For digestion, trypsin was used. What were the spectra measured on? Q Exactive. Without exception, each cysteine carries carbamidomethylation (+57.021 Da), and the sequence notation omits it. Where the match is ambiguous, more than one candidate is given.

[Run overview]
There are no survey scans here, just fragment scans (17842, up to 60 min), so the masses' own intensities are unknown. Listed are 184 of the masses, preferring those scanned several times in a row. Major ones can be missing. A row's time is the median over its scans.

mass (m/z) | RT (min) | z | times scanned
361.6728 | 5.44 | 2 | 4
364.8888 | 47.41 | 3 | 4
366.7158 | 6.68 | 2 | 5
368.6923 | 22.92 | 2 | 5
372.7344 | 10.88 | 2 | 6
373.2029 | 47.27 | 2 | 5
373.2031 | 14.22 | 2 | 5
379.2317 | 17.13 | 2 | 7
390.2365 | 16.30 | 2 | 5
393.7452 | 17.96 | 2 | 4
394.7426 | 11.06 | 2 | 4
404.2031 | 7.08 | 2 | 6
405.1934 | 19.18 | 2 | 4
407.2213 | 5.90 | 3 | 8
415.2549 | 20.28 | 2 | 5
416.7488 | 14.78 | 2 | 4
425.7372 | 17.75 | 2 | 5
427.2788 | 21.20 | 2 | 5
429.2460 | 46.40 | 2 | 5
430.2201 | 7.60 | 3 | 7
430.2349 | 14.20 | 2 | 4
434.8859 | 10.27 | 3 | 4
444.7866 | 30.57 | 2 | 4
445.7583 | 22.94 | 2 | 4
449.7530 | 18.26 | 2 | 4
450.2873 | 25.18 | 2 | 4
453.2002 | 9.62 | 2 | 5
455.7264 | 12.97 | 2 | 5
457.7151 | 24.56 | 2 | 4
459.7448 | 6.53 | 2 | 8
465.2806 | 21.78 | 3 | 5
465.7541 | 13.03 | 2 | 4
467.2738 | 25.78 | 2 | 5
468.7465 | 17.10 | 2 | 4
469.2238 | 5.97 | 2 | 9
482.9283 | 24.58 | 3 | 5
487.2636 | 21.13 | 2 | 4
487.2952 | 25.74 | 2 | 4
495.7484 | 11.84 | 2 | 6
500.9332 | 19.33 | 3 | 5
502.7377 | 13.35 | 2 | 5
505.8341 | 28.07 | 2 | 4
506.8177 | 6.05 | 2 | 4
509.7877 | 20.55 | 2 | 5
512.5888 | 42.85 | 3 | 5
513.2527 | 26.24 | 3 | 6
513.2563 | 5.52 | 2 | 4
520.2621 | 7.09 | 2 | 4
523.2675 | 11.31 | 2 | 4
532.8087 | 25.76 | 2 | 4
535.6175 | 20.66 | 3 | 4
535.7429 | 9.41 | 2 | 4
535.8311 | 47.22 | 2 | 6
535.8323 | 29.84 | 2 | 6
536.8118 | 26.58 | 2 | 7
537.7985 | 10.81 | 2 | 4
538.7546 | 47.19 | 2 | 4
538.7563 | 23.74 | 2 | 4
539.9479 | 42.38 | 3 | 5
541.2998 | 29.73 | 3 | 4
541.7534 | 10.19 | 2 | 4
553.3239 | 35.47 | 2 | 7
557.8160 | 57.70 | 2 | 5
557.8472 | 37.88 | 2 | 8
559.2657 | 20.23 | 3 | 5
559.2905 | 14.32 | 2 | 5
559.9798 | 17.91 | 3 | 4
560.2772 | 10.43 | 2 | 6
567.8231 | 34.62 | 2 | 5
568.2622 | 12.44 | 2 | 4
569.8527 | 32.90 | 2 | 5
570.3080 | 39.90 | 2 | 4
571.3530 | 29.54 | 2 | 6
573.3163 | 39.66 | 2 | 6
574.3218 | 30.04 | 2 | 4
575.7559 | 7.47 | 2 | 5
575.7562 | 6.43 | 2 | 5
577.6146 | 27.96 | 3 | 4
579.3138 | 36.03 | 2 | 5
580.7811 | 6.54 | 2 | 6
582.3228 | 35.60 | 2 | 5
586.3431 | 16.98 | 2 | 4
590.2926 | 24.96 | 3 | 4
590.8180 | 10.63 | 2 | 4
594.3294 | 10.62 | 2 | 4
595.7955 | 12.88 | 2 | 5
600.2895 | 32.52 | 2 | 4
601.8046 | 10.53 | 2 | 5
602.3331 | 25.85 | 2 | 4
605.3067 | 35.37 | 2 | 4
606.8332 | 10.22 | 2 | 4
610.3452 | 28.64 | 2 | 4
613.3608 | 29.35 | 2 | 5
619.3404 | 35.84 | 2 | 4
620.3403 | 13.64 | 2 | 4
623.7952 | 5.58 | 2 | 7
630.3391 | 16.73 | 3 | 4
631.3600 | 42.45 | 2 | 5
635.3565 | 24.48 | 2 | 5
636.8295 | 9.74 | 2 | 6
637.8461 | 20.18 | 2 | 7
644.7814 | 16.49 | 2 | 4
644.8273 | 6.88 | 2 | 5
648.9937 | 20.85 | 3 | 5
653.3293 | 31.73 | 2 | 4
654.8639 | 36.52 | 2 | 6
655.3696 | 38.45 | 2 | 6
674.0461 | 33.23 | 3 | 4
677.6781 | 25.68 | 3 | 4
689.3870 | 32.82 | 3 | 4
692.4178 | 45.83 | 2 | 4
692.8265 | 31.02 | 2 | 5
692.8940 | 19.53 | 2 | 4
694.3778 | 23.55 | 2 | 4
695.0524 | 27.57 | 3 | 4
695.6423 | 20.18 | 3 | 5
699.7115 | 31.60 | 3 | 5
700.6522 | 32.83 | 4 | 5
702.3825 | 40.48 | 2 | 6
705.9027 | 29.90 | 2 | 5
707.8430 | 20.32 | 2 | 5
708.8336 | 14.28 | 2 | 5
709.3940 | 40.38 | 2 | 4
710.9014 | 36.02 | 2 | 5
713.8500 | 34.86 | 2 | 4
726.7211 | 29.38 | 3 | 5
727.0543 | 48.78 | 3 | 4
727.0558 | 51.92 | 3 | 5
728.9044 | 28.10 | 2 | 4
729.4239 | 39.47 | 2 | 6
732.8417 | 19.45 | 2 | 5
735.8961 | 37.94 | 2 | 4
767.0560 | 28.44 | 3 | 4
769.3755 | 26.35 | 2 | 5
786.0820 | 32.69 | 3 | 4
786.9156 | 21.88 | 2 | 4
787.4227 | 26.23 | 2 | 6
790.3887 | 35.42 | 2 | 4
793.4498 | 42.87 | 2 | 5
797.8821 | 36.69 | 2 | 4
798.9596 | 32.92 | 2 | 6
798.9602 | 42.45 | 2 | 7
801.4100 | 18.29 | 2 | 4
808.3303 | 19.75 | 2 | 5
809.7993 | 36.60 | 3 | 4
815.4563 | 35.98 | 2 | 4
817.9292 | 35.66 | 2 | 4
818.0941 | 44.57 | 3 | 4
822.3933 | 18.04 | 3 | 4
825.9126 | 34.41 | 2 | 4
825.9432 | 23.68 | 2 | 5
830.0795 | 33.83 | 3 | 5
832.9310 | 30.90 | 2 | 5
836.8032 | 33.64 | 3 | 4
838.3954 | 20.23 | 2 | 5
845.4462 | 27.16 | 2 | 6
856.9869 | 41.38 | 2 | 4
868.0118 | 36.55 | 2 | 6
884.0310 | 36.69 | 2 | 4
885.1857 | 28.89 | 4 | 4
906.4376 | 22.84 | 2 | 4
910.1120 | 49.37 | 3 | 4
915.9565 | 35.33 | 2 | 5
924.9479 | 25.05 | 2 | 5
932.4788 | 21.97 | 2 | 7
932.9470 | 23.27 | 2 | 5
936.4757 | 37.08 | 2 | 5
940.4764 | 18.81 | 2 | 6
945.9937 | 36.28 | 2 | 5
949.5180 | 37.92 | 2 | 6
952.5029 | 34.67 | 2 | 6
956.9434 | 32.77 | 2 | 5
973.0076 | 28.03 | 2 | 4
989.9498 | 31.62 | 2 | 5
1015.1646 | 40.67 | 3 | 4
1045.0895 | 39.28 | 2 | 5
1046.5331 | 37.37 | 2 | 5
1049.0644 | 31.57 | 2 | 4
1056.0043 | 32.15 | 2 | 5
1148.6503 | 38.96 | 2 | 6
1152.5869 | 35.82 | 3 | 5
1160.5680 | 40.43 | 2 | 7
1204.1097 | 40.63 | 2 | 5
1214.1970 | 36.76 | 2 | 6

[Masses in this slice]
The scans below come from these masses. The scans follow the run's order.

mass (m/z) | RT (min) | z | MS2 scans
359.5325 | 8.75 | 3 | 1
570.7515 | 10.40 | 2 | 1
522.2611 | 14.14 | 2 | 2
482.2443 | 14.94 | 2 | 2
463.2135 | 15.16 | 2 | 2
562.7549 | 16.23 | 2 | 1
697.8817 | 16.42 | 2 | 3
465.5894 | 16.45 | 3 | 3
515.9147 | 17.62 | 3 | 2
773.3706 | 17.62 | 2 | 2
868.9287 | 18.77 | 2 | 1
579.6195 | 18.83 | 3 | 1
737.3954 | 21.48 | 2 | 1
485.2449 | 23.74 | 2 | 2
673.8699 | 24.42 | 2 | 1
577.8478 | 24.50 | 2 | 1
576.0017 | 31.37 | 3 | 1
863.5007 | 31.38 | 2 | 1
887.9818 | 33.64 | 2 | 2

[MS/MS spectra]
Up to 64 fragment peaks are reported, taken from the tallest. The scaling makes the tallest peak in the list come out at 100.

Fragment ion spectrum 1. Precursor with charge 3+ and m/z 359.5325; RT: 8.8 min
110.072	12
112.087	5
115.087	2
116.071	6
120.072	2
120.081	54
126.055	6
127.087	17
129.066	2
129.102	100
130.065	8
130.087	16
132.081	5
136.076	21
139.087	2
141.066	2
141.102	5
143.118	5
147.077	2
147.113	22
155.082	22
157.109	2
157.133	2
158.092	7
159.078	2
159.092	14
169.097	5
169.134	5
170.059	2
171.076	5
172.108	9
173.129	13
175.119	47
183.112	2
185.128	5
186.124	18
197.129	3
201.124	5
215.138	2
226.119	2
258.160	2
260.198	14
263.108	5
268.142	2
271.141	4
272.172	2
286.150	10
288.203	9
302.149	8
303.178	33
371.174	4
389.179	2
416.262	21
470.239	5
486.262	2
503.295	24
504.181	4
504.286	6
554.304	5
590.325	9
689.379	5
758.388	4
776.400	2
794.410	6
Possible sequences:
- GKPGFSSLQR: 0.95
What each peak is: {"immonium R-NH3": 112.087, "immonium F": 120.081, "y1-H2O": 157.109, "y1-NH3": 158.092, "b2-NH3": 169.097, "y1": 175.119, "b2": 186.124, "y2-NH3": 286.150, "int PGF": 302.149, "y2": 303.178, "y3": 416.262, "b5-NH3": 470.239, "y4": 503.295, "y5": 590.325, "y7-H2O": 776.400, "y7": 794.410}

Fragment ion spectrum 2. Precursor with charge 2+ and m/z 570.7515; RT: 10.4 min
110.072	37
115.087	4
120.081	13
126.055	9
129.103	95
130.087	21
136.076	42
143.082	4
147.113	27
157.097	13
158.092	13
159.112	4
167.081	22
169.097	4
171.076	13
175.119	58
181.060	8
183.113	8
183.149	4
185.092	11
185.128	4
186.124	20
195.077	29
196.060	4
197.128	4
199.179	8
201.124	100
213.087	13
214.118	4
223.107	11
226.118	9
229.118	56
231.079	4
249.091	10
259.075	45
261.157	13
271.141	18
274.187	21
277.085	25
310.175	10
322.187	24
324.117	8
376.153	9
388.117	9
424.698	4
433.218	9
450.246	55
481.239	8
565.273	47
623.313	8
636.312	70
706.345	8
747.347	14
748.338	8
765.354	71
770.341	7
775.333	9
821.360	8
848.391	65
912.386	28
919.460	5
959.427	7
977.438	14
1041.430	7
Possible sequences:
- VEM(ox)EADQFR: 0.99
What each peak is: {"immonium F": 120.081, "y1-NH3": 158.092, "y1": 175.119, "a2": 201.124, "b2": 229.118, "int EM(ox)-CO": 249.091, "int EM(ox)-H2O": 259.075, "int EM(ox)": 277.085, "y2": 322.187, "b3": 376.153, "y3-NH3": 433.218, "y3": 450.246, "y4": 565.273, "y5": 636.312, "y6-H2O": 747.347, "y6": 765.354, "y7-CH4SO": 848.391, "y7": 912.386, "y8-CH4SO": 977.438, "y8": 1041.430}

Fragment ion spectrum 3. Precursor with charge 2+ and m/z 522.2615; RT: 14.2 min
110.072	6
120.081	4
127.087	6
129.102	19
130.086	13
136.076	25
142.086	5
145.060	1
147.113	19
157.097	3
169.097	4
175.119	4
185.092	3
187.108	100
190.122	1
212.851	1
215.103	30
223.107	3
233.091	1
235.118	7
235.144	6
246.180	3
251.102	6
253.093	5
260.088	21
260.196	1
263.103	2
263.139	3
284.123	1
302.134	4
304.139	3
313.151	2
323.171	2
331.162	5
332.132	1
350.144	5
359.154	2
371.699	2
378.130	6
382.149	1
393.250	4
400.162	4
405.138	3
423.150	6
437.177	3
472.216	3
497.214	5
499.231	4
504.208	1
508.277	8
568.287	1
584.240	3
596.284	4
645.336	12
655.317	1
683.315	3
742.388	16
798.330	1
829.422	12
Possible sequences:
- DVSPHDFVK: 0.99
What each peak is: {"immonium H": 110.072, "immonium F": 120.081, "y1-H2O": 129.102, "y1-NH3": 130.086, "y1": 147.113, "int SP-CO": 157.097, "int SP": 185.092, "a2": 187.108, "b2": 215.103, "int PH": 235.118, "y2": 246.180, "int HD": 253.093, "int DF": 263.103, "b3-H2O": 284.123, "b3": 302.134, "y5++": 323.171, "int PHD": 350.144, "y6++": 371.699, "y3": 393.250, "int HDF": 400.162, "int SPHD": 437.177, "int PHDF": 497.214, "int HDFV": 499.231, "y4": 508.277, "int PHDFV": 596.284, "y5": 645.336, "y6": 742.388, "y7": 829.422}

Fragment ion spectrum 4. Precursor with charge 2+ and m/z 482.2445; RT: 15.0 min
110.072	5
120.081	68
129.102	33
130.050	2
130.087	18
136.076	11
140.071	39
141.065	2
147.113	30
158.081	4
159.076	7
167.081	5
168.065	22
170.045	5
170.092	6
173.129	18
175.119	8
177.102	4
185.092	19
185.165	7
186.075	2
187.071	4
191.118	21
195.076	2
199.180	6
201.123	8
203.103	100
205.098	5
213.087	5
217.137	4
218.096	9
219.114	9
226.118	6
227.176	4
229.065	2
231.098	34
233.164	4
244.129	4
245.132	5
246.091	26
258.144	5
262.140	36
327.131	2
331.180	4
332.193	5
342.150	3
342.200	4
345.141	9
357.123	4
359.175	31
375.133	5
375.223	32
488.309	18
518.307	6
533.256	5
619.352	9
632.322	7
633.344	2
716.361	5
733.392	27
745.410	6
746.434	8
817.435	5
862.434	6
Possible sequences:
- TENMLLDK: 0.99
What each peak is: {"y1-H2O": 129.102, "y1-NH3": 130.087, "y1": 147.113, "int LL-CO": 199.180, "a2": 203.103, "b2-H2O": 213.087, "int ML-CO": 217.137, "int NM-CO": 218.096, "int LL": 227.176, "b2": 231.098, "y2-H2O": 244.129, "int ML": 245.132, "int NM": 246.091, "y2": 262.140, "b3-H2O": 327.131, "int LLD": 342.200, "b3": 345.141, "int ENM-H2O": 357.123, "int NML": 359.175, "int ENM": 375.133, "y3": 375.223, "y4": 488.309, "y5": 619.352, "y6-NH3": 716.361, "y6": 733.392, "y7": 862.434}

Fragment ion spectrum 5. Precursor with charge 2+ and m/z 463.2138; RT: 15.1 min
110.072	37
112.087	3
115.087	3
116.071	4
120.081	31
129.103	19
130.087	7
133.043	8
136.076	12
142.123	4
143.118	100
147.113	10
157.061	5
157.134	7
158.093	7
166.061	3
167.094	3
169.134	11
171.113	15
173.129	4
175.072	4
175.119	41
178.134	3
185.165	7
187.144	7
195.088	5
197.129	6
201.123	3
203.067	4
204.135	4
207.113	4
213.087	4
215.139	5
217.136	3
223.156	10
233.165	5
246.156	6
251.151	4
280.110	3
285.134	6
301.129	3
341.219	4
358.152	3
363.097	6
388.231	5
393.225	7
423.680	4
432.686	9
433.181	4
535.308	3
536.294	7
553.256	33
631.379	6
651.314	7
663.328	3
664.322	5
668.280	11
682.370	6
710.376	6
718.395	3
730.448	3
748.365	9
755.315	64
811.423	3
Possible sequences:
- GISDCFAR: 0.99
What each peak is: {"immonium R-NH3": 112.087, "immonium F": 120.081, "immonium C(cam)": 133.043, "a2": 143.118, "y1-NH3": 158.093, "b2": 171.113, "int IS-CO": 173.129, "int SD-CO": 175.072, "y1": 175.119, "int IS": 201.123, "int SD": 203.067, "y2": 246.156, "int SDC": 363.097, "y3": 393.225, "y4": 553.256, "y5": 668.280, "y6": 755.315}

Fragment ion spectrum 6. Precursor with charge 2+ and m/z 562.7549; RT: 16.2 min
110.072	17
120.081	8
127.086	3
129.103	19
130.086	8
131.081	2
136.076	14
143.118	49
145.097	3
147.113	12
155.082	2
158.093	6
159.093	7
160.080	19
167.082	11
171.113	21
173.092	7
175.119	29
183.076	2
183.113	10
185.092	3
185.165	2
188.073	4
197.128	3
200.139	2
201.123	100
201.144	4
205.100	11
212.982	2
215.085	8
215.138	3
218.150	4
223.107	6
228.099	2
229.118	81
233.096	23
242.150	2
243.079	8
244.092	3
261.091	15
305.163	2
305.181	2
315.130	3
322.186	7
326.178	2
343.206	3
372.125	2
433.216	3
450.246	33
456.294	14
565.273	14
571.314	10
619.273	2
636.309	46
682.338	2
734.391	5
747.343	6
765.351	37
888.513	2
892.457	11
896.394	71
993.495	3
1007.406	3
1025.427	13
Against scan 2, this peptide measures about 15.99 Da lighter. Recurring here: that scan's b2, y1, y2, y3, y4, y5 and y6. Shifted by that mass: scan 2's y7 to 896.394, y8 to 1025.427.
Possible sequences:
- VEMEADQFR: 0.99
What each peak is: {"immonium F": 120.081, "y1-NH3": 158.093, "y1": 175.119, "a2": 201.123, "b2": 229.118, "int EM-CO": 233.096, "int EM-H2O": 243.079, "int DQ": 244.092, "int EM": 261.091, "y2-NH3": 305.163, "int ADQ": 315.130, "y2": 322.186, "y3-NH3": 433.216, "y3": 450.246, "y4": 565.273, "y5": 636.309, "y6-H2O": 747.343, "y6": 765.351, "y7": 896.394, "y8": 1025.427}

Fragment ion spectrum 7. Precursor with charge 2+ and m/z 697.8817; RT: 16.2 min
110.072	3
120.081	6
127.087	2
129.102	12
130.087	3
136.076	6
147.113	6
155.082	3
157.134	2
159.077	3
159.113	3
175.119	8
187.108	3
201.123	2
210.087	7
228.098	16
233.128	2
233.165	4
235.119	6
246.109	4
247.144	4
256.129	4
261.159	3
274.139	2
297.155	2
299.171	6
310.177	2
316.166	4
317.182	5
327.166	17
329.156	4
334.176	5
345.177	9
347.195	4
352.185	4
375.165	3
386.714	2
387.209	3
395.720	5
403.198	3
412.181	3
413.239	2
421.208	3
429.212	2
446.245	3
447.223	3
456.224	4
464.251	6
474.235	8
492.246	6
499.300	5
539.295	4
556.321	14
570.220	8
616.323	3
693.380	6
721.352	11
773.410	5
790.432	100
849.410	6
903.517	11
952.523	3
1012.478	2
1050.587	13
Possible sequences:
- SSAVFIPHGPGAVR: 0.98
What each peak is: {"immonium H": 110.072, "immonium F": 120.081, "int GP-CO": 127.087, "int GP": 155.082, "int SA": 159.077, "y1": 175.119, "b3-H2O": 228.098, "int FI-CO": 233.165, "int PH": 235.119, "b3": 246.109, "int VF": 247.144, "int FI": 261.159, "a4": 317.182, "b4-H2O": 327.166, "b4": 345.177, "y7++": 347.195, "y8-NH3++": 387.209, "y8++": 395.720, "a5": 464.251, "b5-H2O": 474.235, "b5": 492.246, "y5": 499.300, "y6-NH3": 539.295, "y6": 556.321, "y7": 693.380, "y8-NH3": 773.410, "y8": 790.432, "y9": 903.517, "y10": 1050.587}

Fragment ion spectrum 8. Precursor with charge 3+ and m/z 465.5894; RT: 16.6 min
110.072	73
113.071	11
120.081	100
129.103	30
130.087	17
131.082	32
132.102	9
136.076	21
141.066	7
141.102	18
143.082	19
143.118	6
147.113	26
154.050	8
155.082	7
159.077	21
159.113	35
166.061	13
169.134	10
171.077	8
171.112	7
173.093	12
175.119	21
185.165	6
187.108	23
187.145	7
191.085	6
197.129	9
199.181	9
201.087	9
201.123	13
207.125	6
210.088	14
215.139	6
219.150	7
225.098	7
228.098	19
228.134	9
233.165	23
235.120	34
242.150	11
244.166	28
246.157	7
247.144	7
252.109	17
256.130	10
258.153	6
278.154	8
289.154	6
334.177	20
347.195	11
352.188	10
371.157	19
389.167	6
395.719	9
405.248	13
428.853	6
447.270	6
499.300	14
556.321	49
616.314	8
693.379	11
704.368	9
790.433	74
The same neutral mass as scan 7, at another charge and at about the same time. Recurring here: that scan's y1, y5, y6, y7, y7++, y8 and y8++.
Possible sequences:
- SSAVFIPHGPGAVR: 0.90
What each peak is: {"immonium H": 110.072, "immonium F": 120.081, "y1": 175.119, "b3-H2O": 228.098, "int GAV": 228.134, "y7++": 347.195, "y8++": 395.719, "y5": 499.300, "y6": 556.321, "y7": 693.379, "y8": 790.433}

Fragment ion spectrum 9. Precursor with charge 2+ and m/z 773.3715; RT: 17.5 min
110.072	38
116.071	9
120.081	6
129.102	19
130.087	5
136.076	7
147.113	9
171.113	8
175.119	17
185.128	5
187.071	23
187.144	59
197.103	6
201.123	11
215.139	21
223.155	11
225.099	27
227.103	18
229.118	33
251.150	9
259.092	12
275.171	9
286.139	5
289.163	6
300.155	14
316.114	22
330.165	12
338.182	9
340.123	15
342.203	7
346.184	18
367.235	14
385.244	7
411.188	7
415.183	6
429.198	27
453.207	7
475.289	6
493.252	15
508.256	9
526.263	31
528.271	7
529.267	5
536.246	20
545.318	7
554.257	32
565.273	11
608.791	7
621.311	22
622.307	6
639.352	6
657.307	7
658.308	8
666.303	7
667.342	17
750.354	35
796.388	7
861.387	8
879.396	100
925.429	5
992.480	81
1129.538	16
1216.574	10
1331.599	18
Possible sequences:
- TLDSHIEEQFGGGR: 0.99
What each peak is: {"immonium H": 110.072, "immonium F": 120.081, "y1": 175.119, "a2": 187.144, "int SH-CO": 197.103, "int LD-CO": 201.123, "b2": 215.139, "int HI-CO": 223.155, "int SH": 225.099, "int LD": 229.118, "int HI": 251.150, "int EE": 259.092, "y3": 289.163, "b3": 330.165, "int SHI": 338.182, "int DSH": 340.123, "y4": 346.184, "int LDSH": 453.207, "y5": 493.252, "a5": 526.263, "b5-H2O": 536.246, "b5": 554.257, "y10++": 565.273, "y11++": 608.791, "y6": 621.311, "y12++": 666.303, "b6": 667.342, "y7": 750.354, "b7": 796.388, "y8-H2O": 861.387, "y8": 879.396, "b8": 925.429, "y9": 992.480, "y10": 1129.538, "y11": 1216.574, "y12": 1331.599}

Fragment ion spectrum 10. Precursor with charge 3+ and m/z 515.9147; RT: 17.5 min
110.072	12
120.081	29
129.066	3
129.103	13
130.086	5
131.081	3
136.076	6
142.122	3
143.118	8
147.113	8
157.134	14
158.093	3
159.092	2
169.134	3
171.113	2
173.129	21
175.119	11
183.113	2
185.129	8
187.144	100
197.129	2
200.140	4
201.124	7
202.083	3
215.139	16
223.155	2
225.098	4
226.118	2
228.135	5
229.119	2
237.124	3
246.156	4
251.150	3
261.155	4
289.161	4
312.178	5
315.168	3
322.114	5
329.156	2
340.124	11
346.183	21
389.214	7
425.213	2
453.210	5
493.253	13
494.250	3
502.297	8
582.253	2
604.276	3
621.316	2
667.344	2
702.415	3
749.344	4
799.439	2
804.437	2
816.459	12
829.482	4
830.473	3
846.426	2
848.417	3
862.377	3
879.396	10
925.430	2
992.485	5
The same neutral mass as scan 9, at another charge and at about the same time. Shared peaks include scan 9's b8, y1, y3, y4, y5, y6, y8 and y9.
Possible sequences:
- TLDSHIEEQFGGGR: 0.99
What each peak is: {"immonium H": 110.072, "immonium F": 120.081, "y1-NH3": 158.093, "y1": 175.119, "a2": 187.144, "b2-H2O": 197.129, "int LD-CO": 201.124, "b2": 215.139, "int HI-CO": 223.155, "int SH": 225.098, "int LD": 229.119, "int HI": 251.150, "y3": 289.161, "int DSH-H2O": 322.114, "y4-NH3": 329.156, "int DSH": 340.124, "y4": 346.183, "int LDSH": 453.210, "y5": 493.253, "y6-NH3": 604.276, "y6": 621.316, "b6": 667.344, "y8-NH3": 862.377, "y8": 879.396, "b8": 925.430, "y9": 992.485}

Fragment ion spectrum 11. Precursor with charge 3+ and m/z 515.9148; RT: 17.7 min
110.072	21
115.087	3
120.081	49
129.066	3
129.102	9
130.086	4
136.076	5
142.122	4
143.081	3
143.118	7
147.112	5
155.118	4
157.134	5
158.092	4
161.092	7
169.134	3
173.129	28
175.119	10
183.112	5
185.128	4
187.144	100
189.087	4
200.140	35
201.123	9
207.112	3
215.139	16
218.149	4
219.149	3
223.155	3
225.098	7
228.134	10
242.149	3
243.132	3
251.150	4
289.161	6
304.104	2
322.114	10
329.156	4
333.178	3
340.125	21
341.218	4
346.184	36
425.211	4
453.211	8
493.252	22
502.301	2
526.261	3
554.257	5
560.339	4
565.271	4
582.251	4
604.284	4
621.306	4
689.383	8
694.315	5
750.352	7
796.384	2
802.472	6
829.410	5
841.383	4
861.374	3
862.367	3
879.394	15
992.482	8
Same precursor as scan 10 and at about the same time. The peaks in common include that scan's b2, y1, y3, y4, y5, y6, y8 and y9.
Possible sequences:
- TLDSHIEEQFGGGR: 0.99
What each peak is: {"immonium H": 110.072, "immonium F": 120.081, "y1-NH3": 158.092, "y1": 175.119, "a2": 187.144, "b2": 215.139, "int HI-CO": 223.155, "int SH": 225.098, "int IE": 243.132, "int HI": 251.150, "y3": 289.161, "int DSH-H2O": 322.114, "y4-NH3": 329.156, "int DSH": 340.125, "y4": 346.184, "int LDSH": 453.211, "y5": 493.252, "a5": 526.261, "b5": 554.257, "y10++": 565.271, "y6-NH3": 604.284, "y6": 621.306, "y7": 750.352, "b7": 796.384, "y8-NH3": 862.367, "y8": 879.394, "y9": 992.482}

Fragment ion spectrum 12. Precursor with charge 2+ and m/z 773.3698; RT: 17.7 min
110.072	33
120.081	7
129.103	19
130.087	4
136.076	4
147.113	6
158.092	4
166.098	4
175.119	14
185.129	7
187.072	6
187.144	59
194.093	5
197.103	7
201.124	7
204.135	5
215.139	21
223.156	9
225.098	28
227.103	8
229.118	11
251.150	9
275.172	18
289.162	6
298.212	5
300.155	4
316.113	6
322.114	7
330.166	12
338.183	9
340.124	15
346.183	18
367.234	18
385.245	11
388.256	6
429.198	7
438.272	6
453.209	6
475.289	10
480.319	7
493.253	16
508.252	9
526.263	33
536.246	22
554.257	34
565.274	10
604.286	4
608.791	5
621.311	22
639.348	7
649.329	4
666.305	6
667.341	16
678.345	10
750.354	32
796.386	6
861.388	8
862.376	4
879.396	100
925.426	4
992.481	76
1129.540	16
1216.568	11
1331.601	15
The same neutral mass as scan 11, at another charge and at about the same time. The peaks in common include scan 11's y3, y4, y5, y6, y7, y8, y9 and y10++.
Possible sequences:
- TLDSHIEEQFGGGR: 0.99
What each peak is: {"immonium H": 110.072, "immonium F": 120.081, "y1-NH3": 158.092, "y1": 175.119, "a2": 187.144, "int SH-CO": 197.103, "int LD-CO": 201.124, "b2": 215.139, "int HI-CO": 223.156, "int SH": 225.098, "int LD": 229.118, "int HI": 251.150, "y3": 289.162, "int DSH-H2O": 322.114, "b3": 330.166, "int SHI": 338.183, "int DSH": 340.124, "y4": 346.183, "int LDSH": 453.209, "y5": 493.253, "a5": 526.263, "b5-H2O": 536.246, "b5": 554.257, "y10++": 565.274, "y6-NH3": 604.286, "y11++": 608.791, "y6": 621.311, "a6": 639.348, "b6-H2O": 649.329, "y12++": 666.305, "b6": 667.341, "y7": 750.354, "b7": 796.386, "y8-H2O": 861.388, "y8-NH3": 862.376, "y8": 879.396, "b8": 925.426, "y9": 992.481, "y10": 1129.540, "y11": 1216.568, "y12": 1331.601}

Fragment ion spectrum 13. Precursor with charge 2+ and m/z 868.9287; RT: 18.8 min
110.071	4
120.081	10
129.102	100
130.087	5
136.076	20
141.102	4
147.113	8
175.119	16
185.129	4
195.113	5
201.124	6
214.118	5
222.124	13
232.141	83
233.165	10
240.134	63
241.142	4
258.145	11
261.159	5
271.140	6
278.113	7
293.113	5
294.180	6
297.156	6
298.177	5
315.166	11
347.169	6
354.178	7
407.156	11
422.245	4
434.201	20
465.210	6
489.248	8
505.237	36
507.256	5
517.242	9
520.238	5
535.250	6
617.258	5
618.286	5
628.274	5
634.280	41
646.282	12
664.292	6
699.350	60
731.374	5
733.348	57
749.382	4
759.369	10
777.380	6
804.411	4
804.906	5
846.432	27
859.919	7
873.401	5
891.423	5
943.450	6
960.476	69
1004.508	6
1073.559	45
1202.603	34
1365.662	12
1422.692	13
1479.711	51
Possible sequences:
- EKGGYEINIVEASDGR: 0.99
What each peak is: {"immonium Y": 136.076, "y1": 175.119, "y2": 232.141, "b2-H2O": 240.134, "b2": 258.145, "int GGY": 278.113, "int YE": 293.113, "b3-H2O": 297.156, "b3": 315.166, "y3": 347.169, "b4-H2O": 354.178, "int GGYE": 407.156, "y4": 434.201, "y5": 505.237, "a5": 507.256, "b5-H2O": 517.242, "int YEIN": 520.238, "b5": 535.250, "y6-NH3": 617.258, "y6": 634.280, "b6-H2O": 646.282, "b6": 664.292, "y7": 733.348, "a7": 749.382, "b7-H2O": 759.369, "b7": 777.380, "y15++": 804.411, "y15++ isotope": 804.906, "y8": 846.432, "p-H2O++": 859.919, "b8": 891.423, "y9-NH3": 943.450, "y9": 960.476, "b9": 1004.508, "y10": 1073.559, "y11": 1202.603, "y12": 1365.662, "y13": 1422.692, "y14": 1479.711}

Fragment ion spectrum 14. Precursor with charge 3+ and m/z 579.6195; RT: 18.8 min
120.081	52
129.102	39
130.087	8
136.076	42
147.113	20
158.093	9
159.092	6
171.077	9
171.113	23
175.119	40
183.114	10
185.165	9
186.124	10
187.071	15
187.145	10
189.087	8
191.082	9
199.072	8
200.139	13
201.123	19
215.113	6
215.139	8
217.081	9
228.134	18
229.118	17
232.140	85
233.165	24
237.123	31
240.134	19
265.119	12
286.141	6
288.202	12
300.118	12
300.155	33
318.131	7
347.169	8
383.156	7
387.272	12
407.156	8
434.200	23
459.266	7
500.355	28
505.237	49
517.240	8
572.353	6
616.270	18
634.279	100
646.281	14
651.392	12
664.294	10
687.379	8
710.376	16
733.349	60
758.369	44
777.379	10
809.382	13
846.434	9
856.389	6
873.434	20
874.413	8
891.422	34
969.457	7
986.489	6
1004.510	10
Same neutral mass as scan 13, in a different charge state and at about the same time. Shared peaks include scan 13's y1, y2, y3, y4, y5, y6, y7 and y8.
Possible sequences:
- EKGGYEINIVEASDGR: 0.99
What each peak is: {"immonium Y": 136.076, "y1-NH3": 158.093, "y1": 175.119, "int KG": 186.124, "int IN-CO": 200.139, "int VE-CO": 201.123, "y2-NH3": 215.113, "int IN": 228.134, "int VE": 229.118, "y2": 232.140, "b2-H2O": 240.134, "int VEA": 300.155, "y3": 347.169, "int GGYE": 407.156, "y4": 434.200, "y5": 505.237, "b5-H2O": 517.240, "y6-H2O": 616.270, "y6": 634.279, "b6-H2O": 646.281, "b6": 664.294, "y7": 733.349, "b7": 777.379, "y8": 846.434, "b8": 891.422, "b9-H2O": 986.489, "b9": 1004.510}

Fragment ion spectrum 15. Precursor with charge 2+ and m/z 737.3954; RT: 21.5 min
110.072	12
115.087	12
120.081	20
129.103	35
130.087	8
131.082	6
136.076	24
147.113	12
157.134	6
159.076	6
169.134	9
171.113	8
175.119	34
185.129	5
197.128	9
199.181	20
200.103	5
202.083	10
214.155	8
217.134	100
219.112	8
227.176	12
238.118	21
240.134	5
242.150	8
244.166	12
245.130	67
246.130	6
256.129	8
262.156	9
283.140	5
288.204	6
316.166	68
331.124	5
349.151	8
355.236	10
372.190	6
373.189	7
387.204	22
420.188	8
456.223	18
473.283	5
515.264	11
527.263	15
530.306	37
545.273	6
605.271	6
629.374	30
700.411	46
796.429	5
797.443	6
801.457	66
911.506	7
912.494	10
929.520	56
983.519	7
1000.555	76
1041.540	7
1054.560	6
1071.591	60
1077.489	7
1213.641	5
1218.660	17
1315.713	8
Possible sequences:
- GTPFAAQTAVGNAIR: 0.99
What each peak is: {"immonium F": 120.081, "a2": 131.082, "int AI-CO": 157.134, "b2": 159.076, "int AV": 171.113, "y1": 175.119, "int AI": 185.129, "int AQ": 200.103, "int PF-CO": 217.134, "int FA": 219.112, "b3-H2O": 238.118, "int PF": 245.130, "b3": 256.129, "y2": 288.204, "int PFA": 316.166, "int AAQT": 372.190, "int PFAA": 387.204, "b5-H2O": 456.223, "y4": 473.283, "int PFAAQ": 515.264, "b6-H2O": 527.263, "y5": 530.306, "b6": 545.273, "y6": 629.374, "y7": 700.411, "y8": 801.457, "y9-H2O": 911.506, "y9-NH3": 912.494, "y9": 929.520, "y10": 1000.555, "y11-NH3": 1054.560, "y11": 1071.591, "y12": 1218.660, "y13": 1315.713}

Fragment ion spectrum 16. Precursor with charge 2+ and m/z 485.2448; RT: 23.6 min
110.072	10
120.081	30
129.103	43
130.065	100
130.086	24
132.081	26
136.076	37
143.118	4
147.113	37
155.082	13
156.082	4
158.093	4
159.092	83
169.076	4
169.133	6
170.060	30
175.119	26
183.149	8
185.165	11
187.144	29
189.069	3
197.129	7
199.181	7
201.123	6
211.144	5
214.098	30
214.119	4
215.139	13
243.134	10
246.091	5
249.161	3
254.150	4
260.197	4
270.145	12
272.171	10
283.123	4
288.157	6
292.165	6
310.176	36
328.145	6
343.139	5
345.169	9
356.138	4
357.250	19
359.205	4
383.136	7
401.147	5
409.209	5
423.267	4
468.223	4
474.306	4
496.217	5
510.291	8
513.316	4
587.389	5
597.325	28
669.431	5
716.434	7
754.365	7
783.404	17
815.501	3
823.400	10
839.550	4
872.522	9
Possible sequences:
- WWSSLYK: 0.99
What each peak is: {"y1-H2O": 129.103, "y1-NH3": 130.086, "immonium Y": 136.076, "y1": 147.113, "immonium W": 159.092, "int SSL-H2O": 270.145, "int SSL": 288.157, "y2-H2O": 292.165, "y2": 310.176, "a2": 345.169, "y4": 510.291, "y5": 597.325, "y6": 783.404}

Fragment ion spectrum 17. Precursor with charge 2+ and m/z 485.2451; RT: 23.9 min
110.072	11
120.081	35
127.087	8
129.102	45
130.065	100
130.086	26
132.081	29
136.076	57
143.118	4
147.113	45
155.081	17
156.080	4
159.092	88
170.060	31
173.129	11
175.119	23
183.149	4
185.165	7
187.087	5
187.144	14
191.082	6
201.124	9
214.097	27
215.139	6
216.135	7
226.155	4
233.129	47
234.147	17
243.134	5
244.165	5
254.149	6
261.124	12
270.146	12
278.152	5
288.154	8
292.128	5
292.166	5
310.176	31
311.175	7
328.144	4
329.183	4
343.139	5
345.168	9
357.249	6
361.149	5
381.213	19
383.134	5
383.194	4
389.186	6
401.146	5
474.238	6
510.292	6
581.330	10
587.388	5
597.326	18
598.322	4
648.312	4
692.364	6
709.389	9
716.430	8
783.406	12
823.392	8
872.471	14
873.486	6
Same precursor as scan 16 and at about the same time. The peaks in common include scan 16's y1, y2, y4, y5 and y6.
Possible sequences:
- WWSSLYK: 0.99
What each peak is: {"y1-H2O": 129.102, "y1-NH3": 130.086, "immonium Y": 136.076, "y1": 147.113, "immonium W": 159.092, "int SSL-H2O": 270.146, "int SSL": 288.154, "y2-H2O": 292.166, "y2": 310.176, "int WSS-H2O": 343.139, "a2": 345.168, "int WSS": 361.149, "int WSSL": 474.238, "y4": 510.292, "y5": 597.326, "y6": 783.406}

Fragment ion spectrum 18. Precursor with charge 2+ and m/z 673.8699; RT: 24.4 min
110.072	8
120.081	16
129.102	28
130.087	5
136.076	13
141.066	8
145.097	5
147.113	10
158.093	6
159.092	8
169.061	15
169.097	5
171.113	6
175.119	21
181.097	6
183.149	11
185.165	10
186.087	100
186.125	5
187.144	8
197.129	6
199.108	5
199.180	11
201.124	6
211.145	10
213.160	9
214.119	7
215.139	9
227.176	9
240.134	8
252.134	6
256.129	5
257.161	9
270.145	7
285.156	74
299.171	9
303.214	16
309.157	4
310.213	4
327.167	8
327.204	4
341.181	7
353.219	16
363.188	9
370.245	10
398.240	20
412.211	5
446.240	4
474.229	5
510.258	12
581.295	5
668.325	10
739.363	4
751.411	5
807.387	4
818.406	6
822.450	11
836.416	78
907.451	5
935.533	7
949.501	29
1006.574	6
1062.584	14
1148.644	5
Possible sequences:
- ANVILPASAFSEK: 0.99
What each peak is: {"immonium F": 120.081, "y1-H2O": 129.102, "y1-NH3": 130.087, "y1": 147.113, "a2": 158.093, "b2-NH3": 169.061, "int PA": 169.097, "int LP-CO": 183.149, "int VI-CO": 185.165, "b2": 186.087, "int NV-CO": 186.125, "int IL-CO": 199.180, "int LP": 211.145, "int VI": 213.160, "int NV": 214.119, "int IL": 227.176, "int PAS": 256.129, "a3": 257.161, "b3": 285.156, "int PASA": 327.167, "int NVI": 327.204, "y3": 363.188, "a4": 370.245, "b4": 398.240, "y4": 510.258, "y5": 581.295, "y6": 668.325, "y7": 739.363, "y8-H2O": 818.406, "y8": 836.416, "y9": 949.501, "y10": 1062.584}

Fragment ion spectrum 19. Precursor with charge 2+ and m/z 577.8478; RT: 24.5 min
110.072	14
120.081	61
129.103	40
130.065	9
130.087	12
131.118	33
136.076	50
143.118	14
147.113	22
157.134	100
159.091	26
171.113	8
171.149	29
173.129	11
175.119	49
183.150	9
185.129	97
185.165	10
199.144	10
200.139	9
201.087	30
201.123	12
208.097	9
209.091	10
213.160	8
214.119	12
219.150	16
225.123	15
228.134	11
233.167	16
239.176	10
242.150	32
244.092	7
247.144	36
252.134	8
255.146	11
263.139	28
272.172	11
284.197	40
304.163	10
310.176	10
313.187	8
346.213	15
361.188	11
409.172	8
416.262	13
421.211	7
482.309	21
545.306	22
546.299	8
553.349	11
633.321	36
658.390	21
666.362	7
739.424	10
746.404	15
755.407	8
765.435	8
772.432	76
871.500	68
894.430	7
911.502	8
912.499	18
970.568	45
Possible sequences:
- AIVVNLEQIR: 0.99
What each peak is: {"a2": 157.134, "y1": 175.119, "b2": 185.129, "b3": 284.197, "int VVN": 313.187, "y3": 416.262, "y4": 545.306, "y5": 658.390, "y6-NH3": 755.407, "y6": 772.432, "y7": 871.500, "y8": 970.568}

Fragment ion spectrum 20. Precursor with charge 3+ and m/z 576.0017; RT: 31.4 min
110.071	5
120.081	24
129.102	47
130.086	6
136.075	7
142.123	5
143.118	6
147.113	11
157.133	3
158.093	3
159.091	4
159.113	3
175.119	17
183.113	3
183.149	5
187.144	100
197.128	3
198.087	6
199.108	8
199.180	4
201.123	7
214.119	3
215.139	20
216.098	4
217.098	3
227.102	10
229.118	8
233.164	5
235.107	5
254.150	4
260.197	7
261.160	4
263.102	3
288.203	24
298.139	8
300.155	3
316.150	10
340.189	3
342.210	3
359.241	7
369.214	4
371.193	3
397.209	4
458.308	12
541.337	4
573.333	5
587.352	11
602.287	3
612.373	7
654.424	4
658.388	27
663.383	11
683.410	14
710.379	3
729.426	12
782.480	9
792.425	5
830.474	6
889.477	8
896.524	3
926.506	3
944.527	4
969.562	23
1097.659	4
Possible sequences: not identified

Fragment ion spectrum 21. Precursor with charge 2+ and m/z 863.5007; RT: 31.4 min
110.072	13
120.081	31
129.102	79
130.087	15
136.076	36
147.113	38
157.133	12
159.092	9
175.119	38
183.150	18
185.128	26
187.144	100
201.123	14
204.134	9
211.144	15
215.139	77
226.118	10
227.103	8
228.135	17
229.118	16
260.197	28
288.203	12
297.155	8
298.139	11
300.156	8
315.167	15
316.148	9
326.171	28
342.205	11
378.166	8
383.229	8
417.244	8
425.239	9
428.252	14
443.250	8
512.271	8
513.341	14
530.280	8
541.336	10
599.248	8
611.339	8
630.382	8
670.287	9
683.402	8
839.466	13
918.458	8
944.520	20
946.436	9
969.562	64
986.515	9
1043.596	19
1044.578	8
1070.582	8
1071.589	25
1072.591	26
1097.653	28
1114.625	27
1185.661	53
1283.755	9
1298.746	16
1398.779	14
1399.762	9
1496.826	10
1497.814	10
Possible sequences: none found

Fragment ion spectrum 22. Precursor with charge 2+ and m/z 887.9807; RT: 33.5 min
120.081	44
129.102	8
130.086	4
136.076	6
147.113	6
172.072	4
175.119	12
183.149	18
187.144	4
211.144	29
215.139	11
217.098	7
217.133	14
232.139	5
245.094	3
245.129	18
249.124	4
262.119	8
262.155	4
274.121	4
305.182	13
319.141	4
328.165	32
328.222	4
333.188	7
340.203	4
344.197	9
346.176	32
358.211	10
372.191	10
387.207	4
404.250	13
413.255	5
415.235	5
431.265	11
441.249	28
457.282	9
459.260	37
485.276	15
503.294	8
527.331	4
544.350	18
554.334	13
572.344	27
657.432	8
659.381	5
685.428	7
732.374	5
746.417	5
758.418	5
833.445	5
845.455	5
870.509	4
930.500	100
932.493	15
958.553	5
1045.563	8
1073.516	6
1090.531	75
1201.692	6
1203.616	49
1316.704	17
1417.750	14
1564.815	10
Possible sequences:
- LPFTLLCPSSGVGITGR: 0.99
What each peak is: {"immonium F": 120.081, "y1": 175.119, "a2": 183.149, "int TL-CO": 187.144, "b2": 211.144, "int TL": 215.139, "int PF-CO": 217.133, "y2": 232.139, "int PF": 245.129, "int FT": 249.124, "int LC": 274.121, "int PFT-H2O": 328.165, "int TLL": 328.222, "y3": 333.188, "b3-H2O": 340.203, "int PFT": 346.176, "b3": 358.211, "int LLC": 387.207, "a4": 431.265, "b4-H2O": 441.249, "b4": 459.260, "y5": 503.294, "a5": 544.350, "b5-H2O": 554.334, "b5": 572.344, "a6": 657.432, "y7": 659.381, "b6": 685.428, "int PFTLLC": 732.374, "y8": 746.417, "y9": 833.445, "b7": 845.455, "y10": 930.500, "y11": 1090.531, "y12": 1203.616, "y13": 1316.704, "y14": 1417.750, "y15": 1564.815}

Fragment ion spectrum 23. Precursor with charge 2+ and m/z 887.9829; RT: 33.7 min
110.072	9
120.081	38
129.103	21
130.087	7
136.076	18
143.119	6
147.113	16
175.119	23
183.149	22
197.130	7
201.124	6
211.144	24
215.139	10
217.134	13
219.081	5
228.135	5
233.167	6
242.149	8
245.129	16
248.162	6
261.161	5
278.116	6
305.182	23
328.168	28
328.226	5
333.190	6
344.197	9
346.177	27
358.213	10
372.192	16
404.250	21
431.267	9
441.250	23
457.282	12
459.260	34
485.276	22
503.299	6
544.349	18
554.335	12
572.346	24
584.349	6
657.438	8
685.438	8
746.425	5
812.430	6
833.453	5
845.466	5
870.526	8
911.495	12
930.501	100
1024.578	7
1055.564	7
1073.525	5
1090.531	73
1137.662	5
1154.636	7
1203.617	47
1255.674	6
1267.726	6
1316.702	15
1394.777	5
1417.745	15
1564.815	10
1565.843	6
Same precursor as scan 22 and at about the same time. Shared peaks include scan 22's y8, y9, y10, y11, y12, y13, y14 and y15.
Possible sequences:
- LPFTLLCPSSGVGITGR: 0.99
What each peak is: {"immonium F": 120.081, "y1": 175.119, "a2": 183.149, "int TL-H2O": 197.130, "b2": 211.144, "int TL": 215.139, "int PF-CO": 217.134, "int PF": 245.129, "int PFT-H2O": 328.168, "int TLL": 328.226, "y3": 333.190, "int PFT": 346.177, "b3": 358.213, "a4": 431.267, "b4-H2O": 441.250, "b4": 459.260, "y5-H2O": 485.276, "y5": 503.299, "a5": 544.349, "b5-H2O": 554.335, "b5": 572.346, "y6-H2O": 584.349, "a6": 657.438, "b6": 685.438, "y8": 746.425, "y9": 833.453, "b7": 845.466, "y10": 930.501, "y11": 1090.531, "y12": 1203.617, "y13": 1316.702, "y14": 1417.745, "y15": 1564.815}

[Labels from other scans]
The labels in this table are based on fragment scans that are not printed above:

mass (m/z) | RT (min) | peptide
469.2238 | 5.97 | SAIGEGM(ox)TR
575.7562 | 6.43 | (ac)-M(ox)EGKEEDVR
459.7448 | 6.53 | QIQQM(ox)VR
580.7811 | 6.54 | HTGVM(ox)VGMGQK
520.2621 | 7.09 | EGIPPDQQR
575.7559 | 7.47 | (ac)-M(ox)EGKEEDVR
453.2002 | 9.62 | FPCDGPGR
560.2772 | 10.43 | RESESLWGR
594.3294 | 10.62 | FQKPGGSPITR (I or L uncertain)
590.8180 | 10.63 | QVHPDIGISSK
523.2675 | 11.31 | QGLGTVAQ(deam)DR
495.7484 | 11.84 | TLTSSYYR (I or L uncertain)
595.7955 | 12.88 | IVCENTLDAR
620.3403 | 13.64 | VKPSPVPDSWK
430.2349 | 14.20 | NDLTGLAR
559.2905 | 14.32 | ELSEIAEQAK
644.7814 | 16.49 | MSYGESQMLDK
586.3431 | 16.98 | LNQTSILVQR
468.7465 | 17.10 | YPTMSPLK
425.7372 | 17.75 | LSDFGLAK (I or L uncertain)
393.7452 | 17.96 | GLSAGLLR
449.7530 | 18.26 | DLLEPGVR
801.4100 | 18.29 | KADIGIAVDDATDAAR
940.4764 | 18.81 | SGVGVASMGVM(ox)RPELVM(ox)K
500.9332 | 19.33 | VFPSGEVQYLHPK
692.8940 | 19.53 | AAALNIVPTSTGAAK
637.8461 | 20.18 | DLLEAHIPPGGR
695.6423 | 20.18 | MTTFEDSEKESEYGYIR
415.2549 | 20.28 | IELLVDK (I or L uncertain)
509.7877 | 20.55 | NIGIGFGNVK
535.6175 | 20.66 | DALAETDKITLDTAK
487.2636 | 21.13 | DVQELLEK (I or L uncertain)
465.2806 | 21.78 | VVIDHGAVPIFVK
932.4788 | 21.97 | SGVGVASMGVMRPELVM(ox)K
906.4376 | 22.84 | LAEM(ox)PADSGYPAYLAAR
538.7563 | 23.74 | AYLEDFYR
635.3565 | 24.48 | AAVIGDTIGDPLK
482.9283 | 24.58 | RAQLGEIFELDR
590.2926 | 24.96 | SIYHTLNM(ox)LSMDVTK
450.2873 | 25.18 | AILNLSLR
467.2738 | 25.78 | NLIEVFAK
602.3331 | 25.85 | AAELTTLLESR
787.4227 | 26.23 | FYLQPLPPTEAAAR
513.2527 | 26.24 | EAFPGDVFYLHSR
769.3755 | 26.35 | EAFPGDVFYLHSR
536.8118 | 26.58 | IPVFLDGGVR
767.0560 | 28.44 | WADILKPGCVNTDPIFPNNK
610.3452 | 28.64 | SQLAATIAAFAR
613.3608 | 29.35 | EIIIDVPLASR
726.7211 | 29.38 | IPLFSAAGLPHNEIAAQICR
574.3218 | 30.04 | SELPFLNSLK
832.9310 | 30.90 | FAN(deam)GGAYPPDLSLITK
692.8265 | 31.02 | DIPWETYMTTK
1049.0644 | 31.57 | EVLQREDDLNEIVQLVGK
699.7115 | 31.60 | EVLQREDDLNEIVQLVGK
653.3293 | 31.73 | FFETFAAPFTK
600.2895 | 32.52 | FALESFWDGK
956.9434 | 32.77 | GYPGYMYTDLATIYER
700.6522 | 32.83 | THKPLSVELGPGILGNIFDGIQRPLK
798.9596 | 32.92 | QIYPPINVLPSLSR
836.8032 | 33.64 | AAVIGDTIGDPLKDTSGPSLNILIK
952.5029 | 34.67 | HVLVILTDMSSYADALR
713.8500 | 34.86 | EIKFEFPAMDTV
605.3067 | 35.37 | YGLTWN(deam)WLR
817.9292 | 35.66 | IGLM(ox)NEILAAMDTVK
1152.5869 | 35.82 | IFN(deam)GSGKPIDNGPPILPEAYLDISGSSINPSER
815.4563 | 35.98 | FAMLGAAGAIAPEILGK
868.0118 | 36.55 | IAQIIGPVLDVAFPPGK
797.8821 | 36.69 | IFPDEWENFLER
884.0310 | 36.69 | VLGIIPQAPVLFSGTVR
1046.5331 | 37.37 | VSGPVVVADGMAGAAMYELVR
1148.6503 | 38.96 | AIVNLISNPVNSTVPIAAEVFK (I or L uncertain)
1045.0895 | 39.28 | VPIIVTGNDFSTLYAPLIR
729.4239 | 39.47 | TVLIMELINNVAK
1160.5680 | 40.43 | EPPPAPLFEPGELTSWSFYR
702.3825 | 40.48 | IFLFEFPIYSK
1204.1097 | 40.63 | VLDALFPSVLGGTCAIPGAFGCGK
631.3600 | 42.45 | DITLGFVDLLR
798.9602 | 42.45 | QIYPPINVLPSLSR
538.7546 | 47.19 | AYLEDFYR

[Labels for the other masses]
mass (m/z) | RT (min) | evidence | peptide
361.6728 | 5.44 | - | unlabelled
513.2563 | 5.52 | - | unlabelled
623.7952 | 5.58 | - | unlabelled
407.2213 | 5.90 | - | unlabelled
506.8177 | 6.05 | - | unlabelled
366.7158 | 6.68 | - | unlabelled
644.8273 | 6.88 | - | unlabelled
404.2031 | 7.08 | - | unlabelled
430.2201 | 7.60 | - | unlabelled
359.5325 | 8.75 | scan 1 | GKPGFSSLQR
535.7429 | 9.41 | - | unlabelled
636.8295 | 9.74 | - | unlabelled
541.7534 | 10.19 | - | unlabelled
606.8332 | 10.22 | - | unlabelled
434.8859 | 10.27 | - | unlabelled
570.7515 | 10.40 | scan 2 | VEM(ox)EADQFR
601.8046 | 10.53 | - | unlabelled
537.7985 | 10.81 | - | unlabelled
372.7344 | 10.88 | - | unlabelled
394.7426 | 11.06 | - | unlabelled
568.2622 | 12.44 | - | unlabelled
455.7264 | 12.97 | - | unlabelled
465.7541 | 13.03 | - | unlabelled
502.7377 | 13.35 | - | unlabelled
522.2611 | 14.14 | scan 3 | DVSPHDFVK
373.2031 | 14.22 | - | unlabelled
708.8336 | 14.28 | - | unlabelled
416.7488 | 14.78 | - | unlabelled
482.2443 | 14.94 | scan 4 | TENMLLDK
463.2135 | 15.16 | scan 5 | GISDCFAR
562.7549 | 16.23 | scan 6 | VEMEADQFR
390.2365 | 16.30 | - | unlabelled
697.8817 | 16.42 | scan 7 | SSAVFIPHGPGAVR
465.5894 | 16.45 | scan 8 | SSAVFIPHGPGAVR
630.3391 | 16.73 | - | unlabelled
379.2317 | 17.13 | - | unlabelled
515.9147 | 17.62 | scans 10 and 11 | TLDSHIEEQFGGGR
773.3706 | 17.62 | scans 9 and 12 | TLDSHIEEQFGGGR
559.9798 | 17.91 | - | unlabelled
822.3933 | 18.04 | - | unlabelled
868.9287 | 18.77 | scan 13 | EKGGYEINIVEASDGR
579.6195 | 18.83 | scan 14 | EKGGYEINIVEASDGR
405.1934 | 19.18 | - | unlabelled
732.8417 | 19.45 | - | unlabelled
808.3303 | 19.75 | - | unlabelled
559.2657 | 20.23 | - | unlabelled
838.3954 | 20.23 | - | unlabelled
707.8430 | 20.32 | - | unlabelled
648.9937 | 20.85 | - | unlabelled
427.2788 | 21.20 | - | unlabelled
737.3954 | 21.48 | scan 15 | GTPFAAQTAVGNAIR
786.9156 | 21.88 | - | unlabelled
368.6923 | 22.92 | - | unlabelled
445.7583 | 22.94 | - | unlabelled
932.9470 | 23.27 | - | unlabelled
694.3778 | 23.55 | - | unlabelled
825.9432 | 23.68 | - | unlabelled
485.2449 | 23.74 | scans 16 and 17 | WWSSLYK
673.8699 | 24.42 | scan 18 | ANVILPASAFSEK
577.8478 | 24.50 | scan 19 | AIVVNLEQIR
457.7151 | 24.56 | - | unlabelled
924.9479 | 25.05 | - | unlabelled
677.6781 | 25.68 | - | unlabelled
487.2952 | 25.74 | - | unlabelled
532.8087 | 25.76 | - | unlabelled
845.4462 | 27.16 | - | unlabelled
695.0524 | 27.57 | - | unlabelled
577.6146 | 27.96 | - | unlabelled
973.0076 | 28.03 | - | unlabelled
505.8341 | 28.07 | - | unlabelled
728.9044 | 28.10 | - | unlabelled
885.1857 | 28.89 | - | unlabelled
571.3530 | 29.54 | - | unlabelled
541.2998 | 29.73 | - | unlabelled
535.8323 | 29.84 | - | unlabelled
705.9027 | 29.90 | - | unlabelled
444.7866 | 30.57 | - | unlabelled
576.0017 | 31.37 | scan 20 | unlabelled
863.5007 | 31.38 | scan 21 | unlabelled
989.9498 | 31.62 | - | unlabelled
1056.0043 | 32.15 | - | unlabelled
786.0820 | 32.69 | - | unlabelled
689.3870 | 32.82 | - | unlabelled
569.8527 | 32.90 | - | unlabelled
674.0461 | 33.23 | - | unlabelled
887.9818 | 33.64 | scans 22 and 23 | LPFTLLCPSSGVGITGR
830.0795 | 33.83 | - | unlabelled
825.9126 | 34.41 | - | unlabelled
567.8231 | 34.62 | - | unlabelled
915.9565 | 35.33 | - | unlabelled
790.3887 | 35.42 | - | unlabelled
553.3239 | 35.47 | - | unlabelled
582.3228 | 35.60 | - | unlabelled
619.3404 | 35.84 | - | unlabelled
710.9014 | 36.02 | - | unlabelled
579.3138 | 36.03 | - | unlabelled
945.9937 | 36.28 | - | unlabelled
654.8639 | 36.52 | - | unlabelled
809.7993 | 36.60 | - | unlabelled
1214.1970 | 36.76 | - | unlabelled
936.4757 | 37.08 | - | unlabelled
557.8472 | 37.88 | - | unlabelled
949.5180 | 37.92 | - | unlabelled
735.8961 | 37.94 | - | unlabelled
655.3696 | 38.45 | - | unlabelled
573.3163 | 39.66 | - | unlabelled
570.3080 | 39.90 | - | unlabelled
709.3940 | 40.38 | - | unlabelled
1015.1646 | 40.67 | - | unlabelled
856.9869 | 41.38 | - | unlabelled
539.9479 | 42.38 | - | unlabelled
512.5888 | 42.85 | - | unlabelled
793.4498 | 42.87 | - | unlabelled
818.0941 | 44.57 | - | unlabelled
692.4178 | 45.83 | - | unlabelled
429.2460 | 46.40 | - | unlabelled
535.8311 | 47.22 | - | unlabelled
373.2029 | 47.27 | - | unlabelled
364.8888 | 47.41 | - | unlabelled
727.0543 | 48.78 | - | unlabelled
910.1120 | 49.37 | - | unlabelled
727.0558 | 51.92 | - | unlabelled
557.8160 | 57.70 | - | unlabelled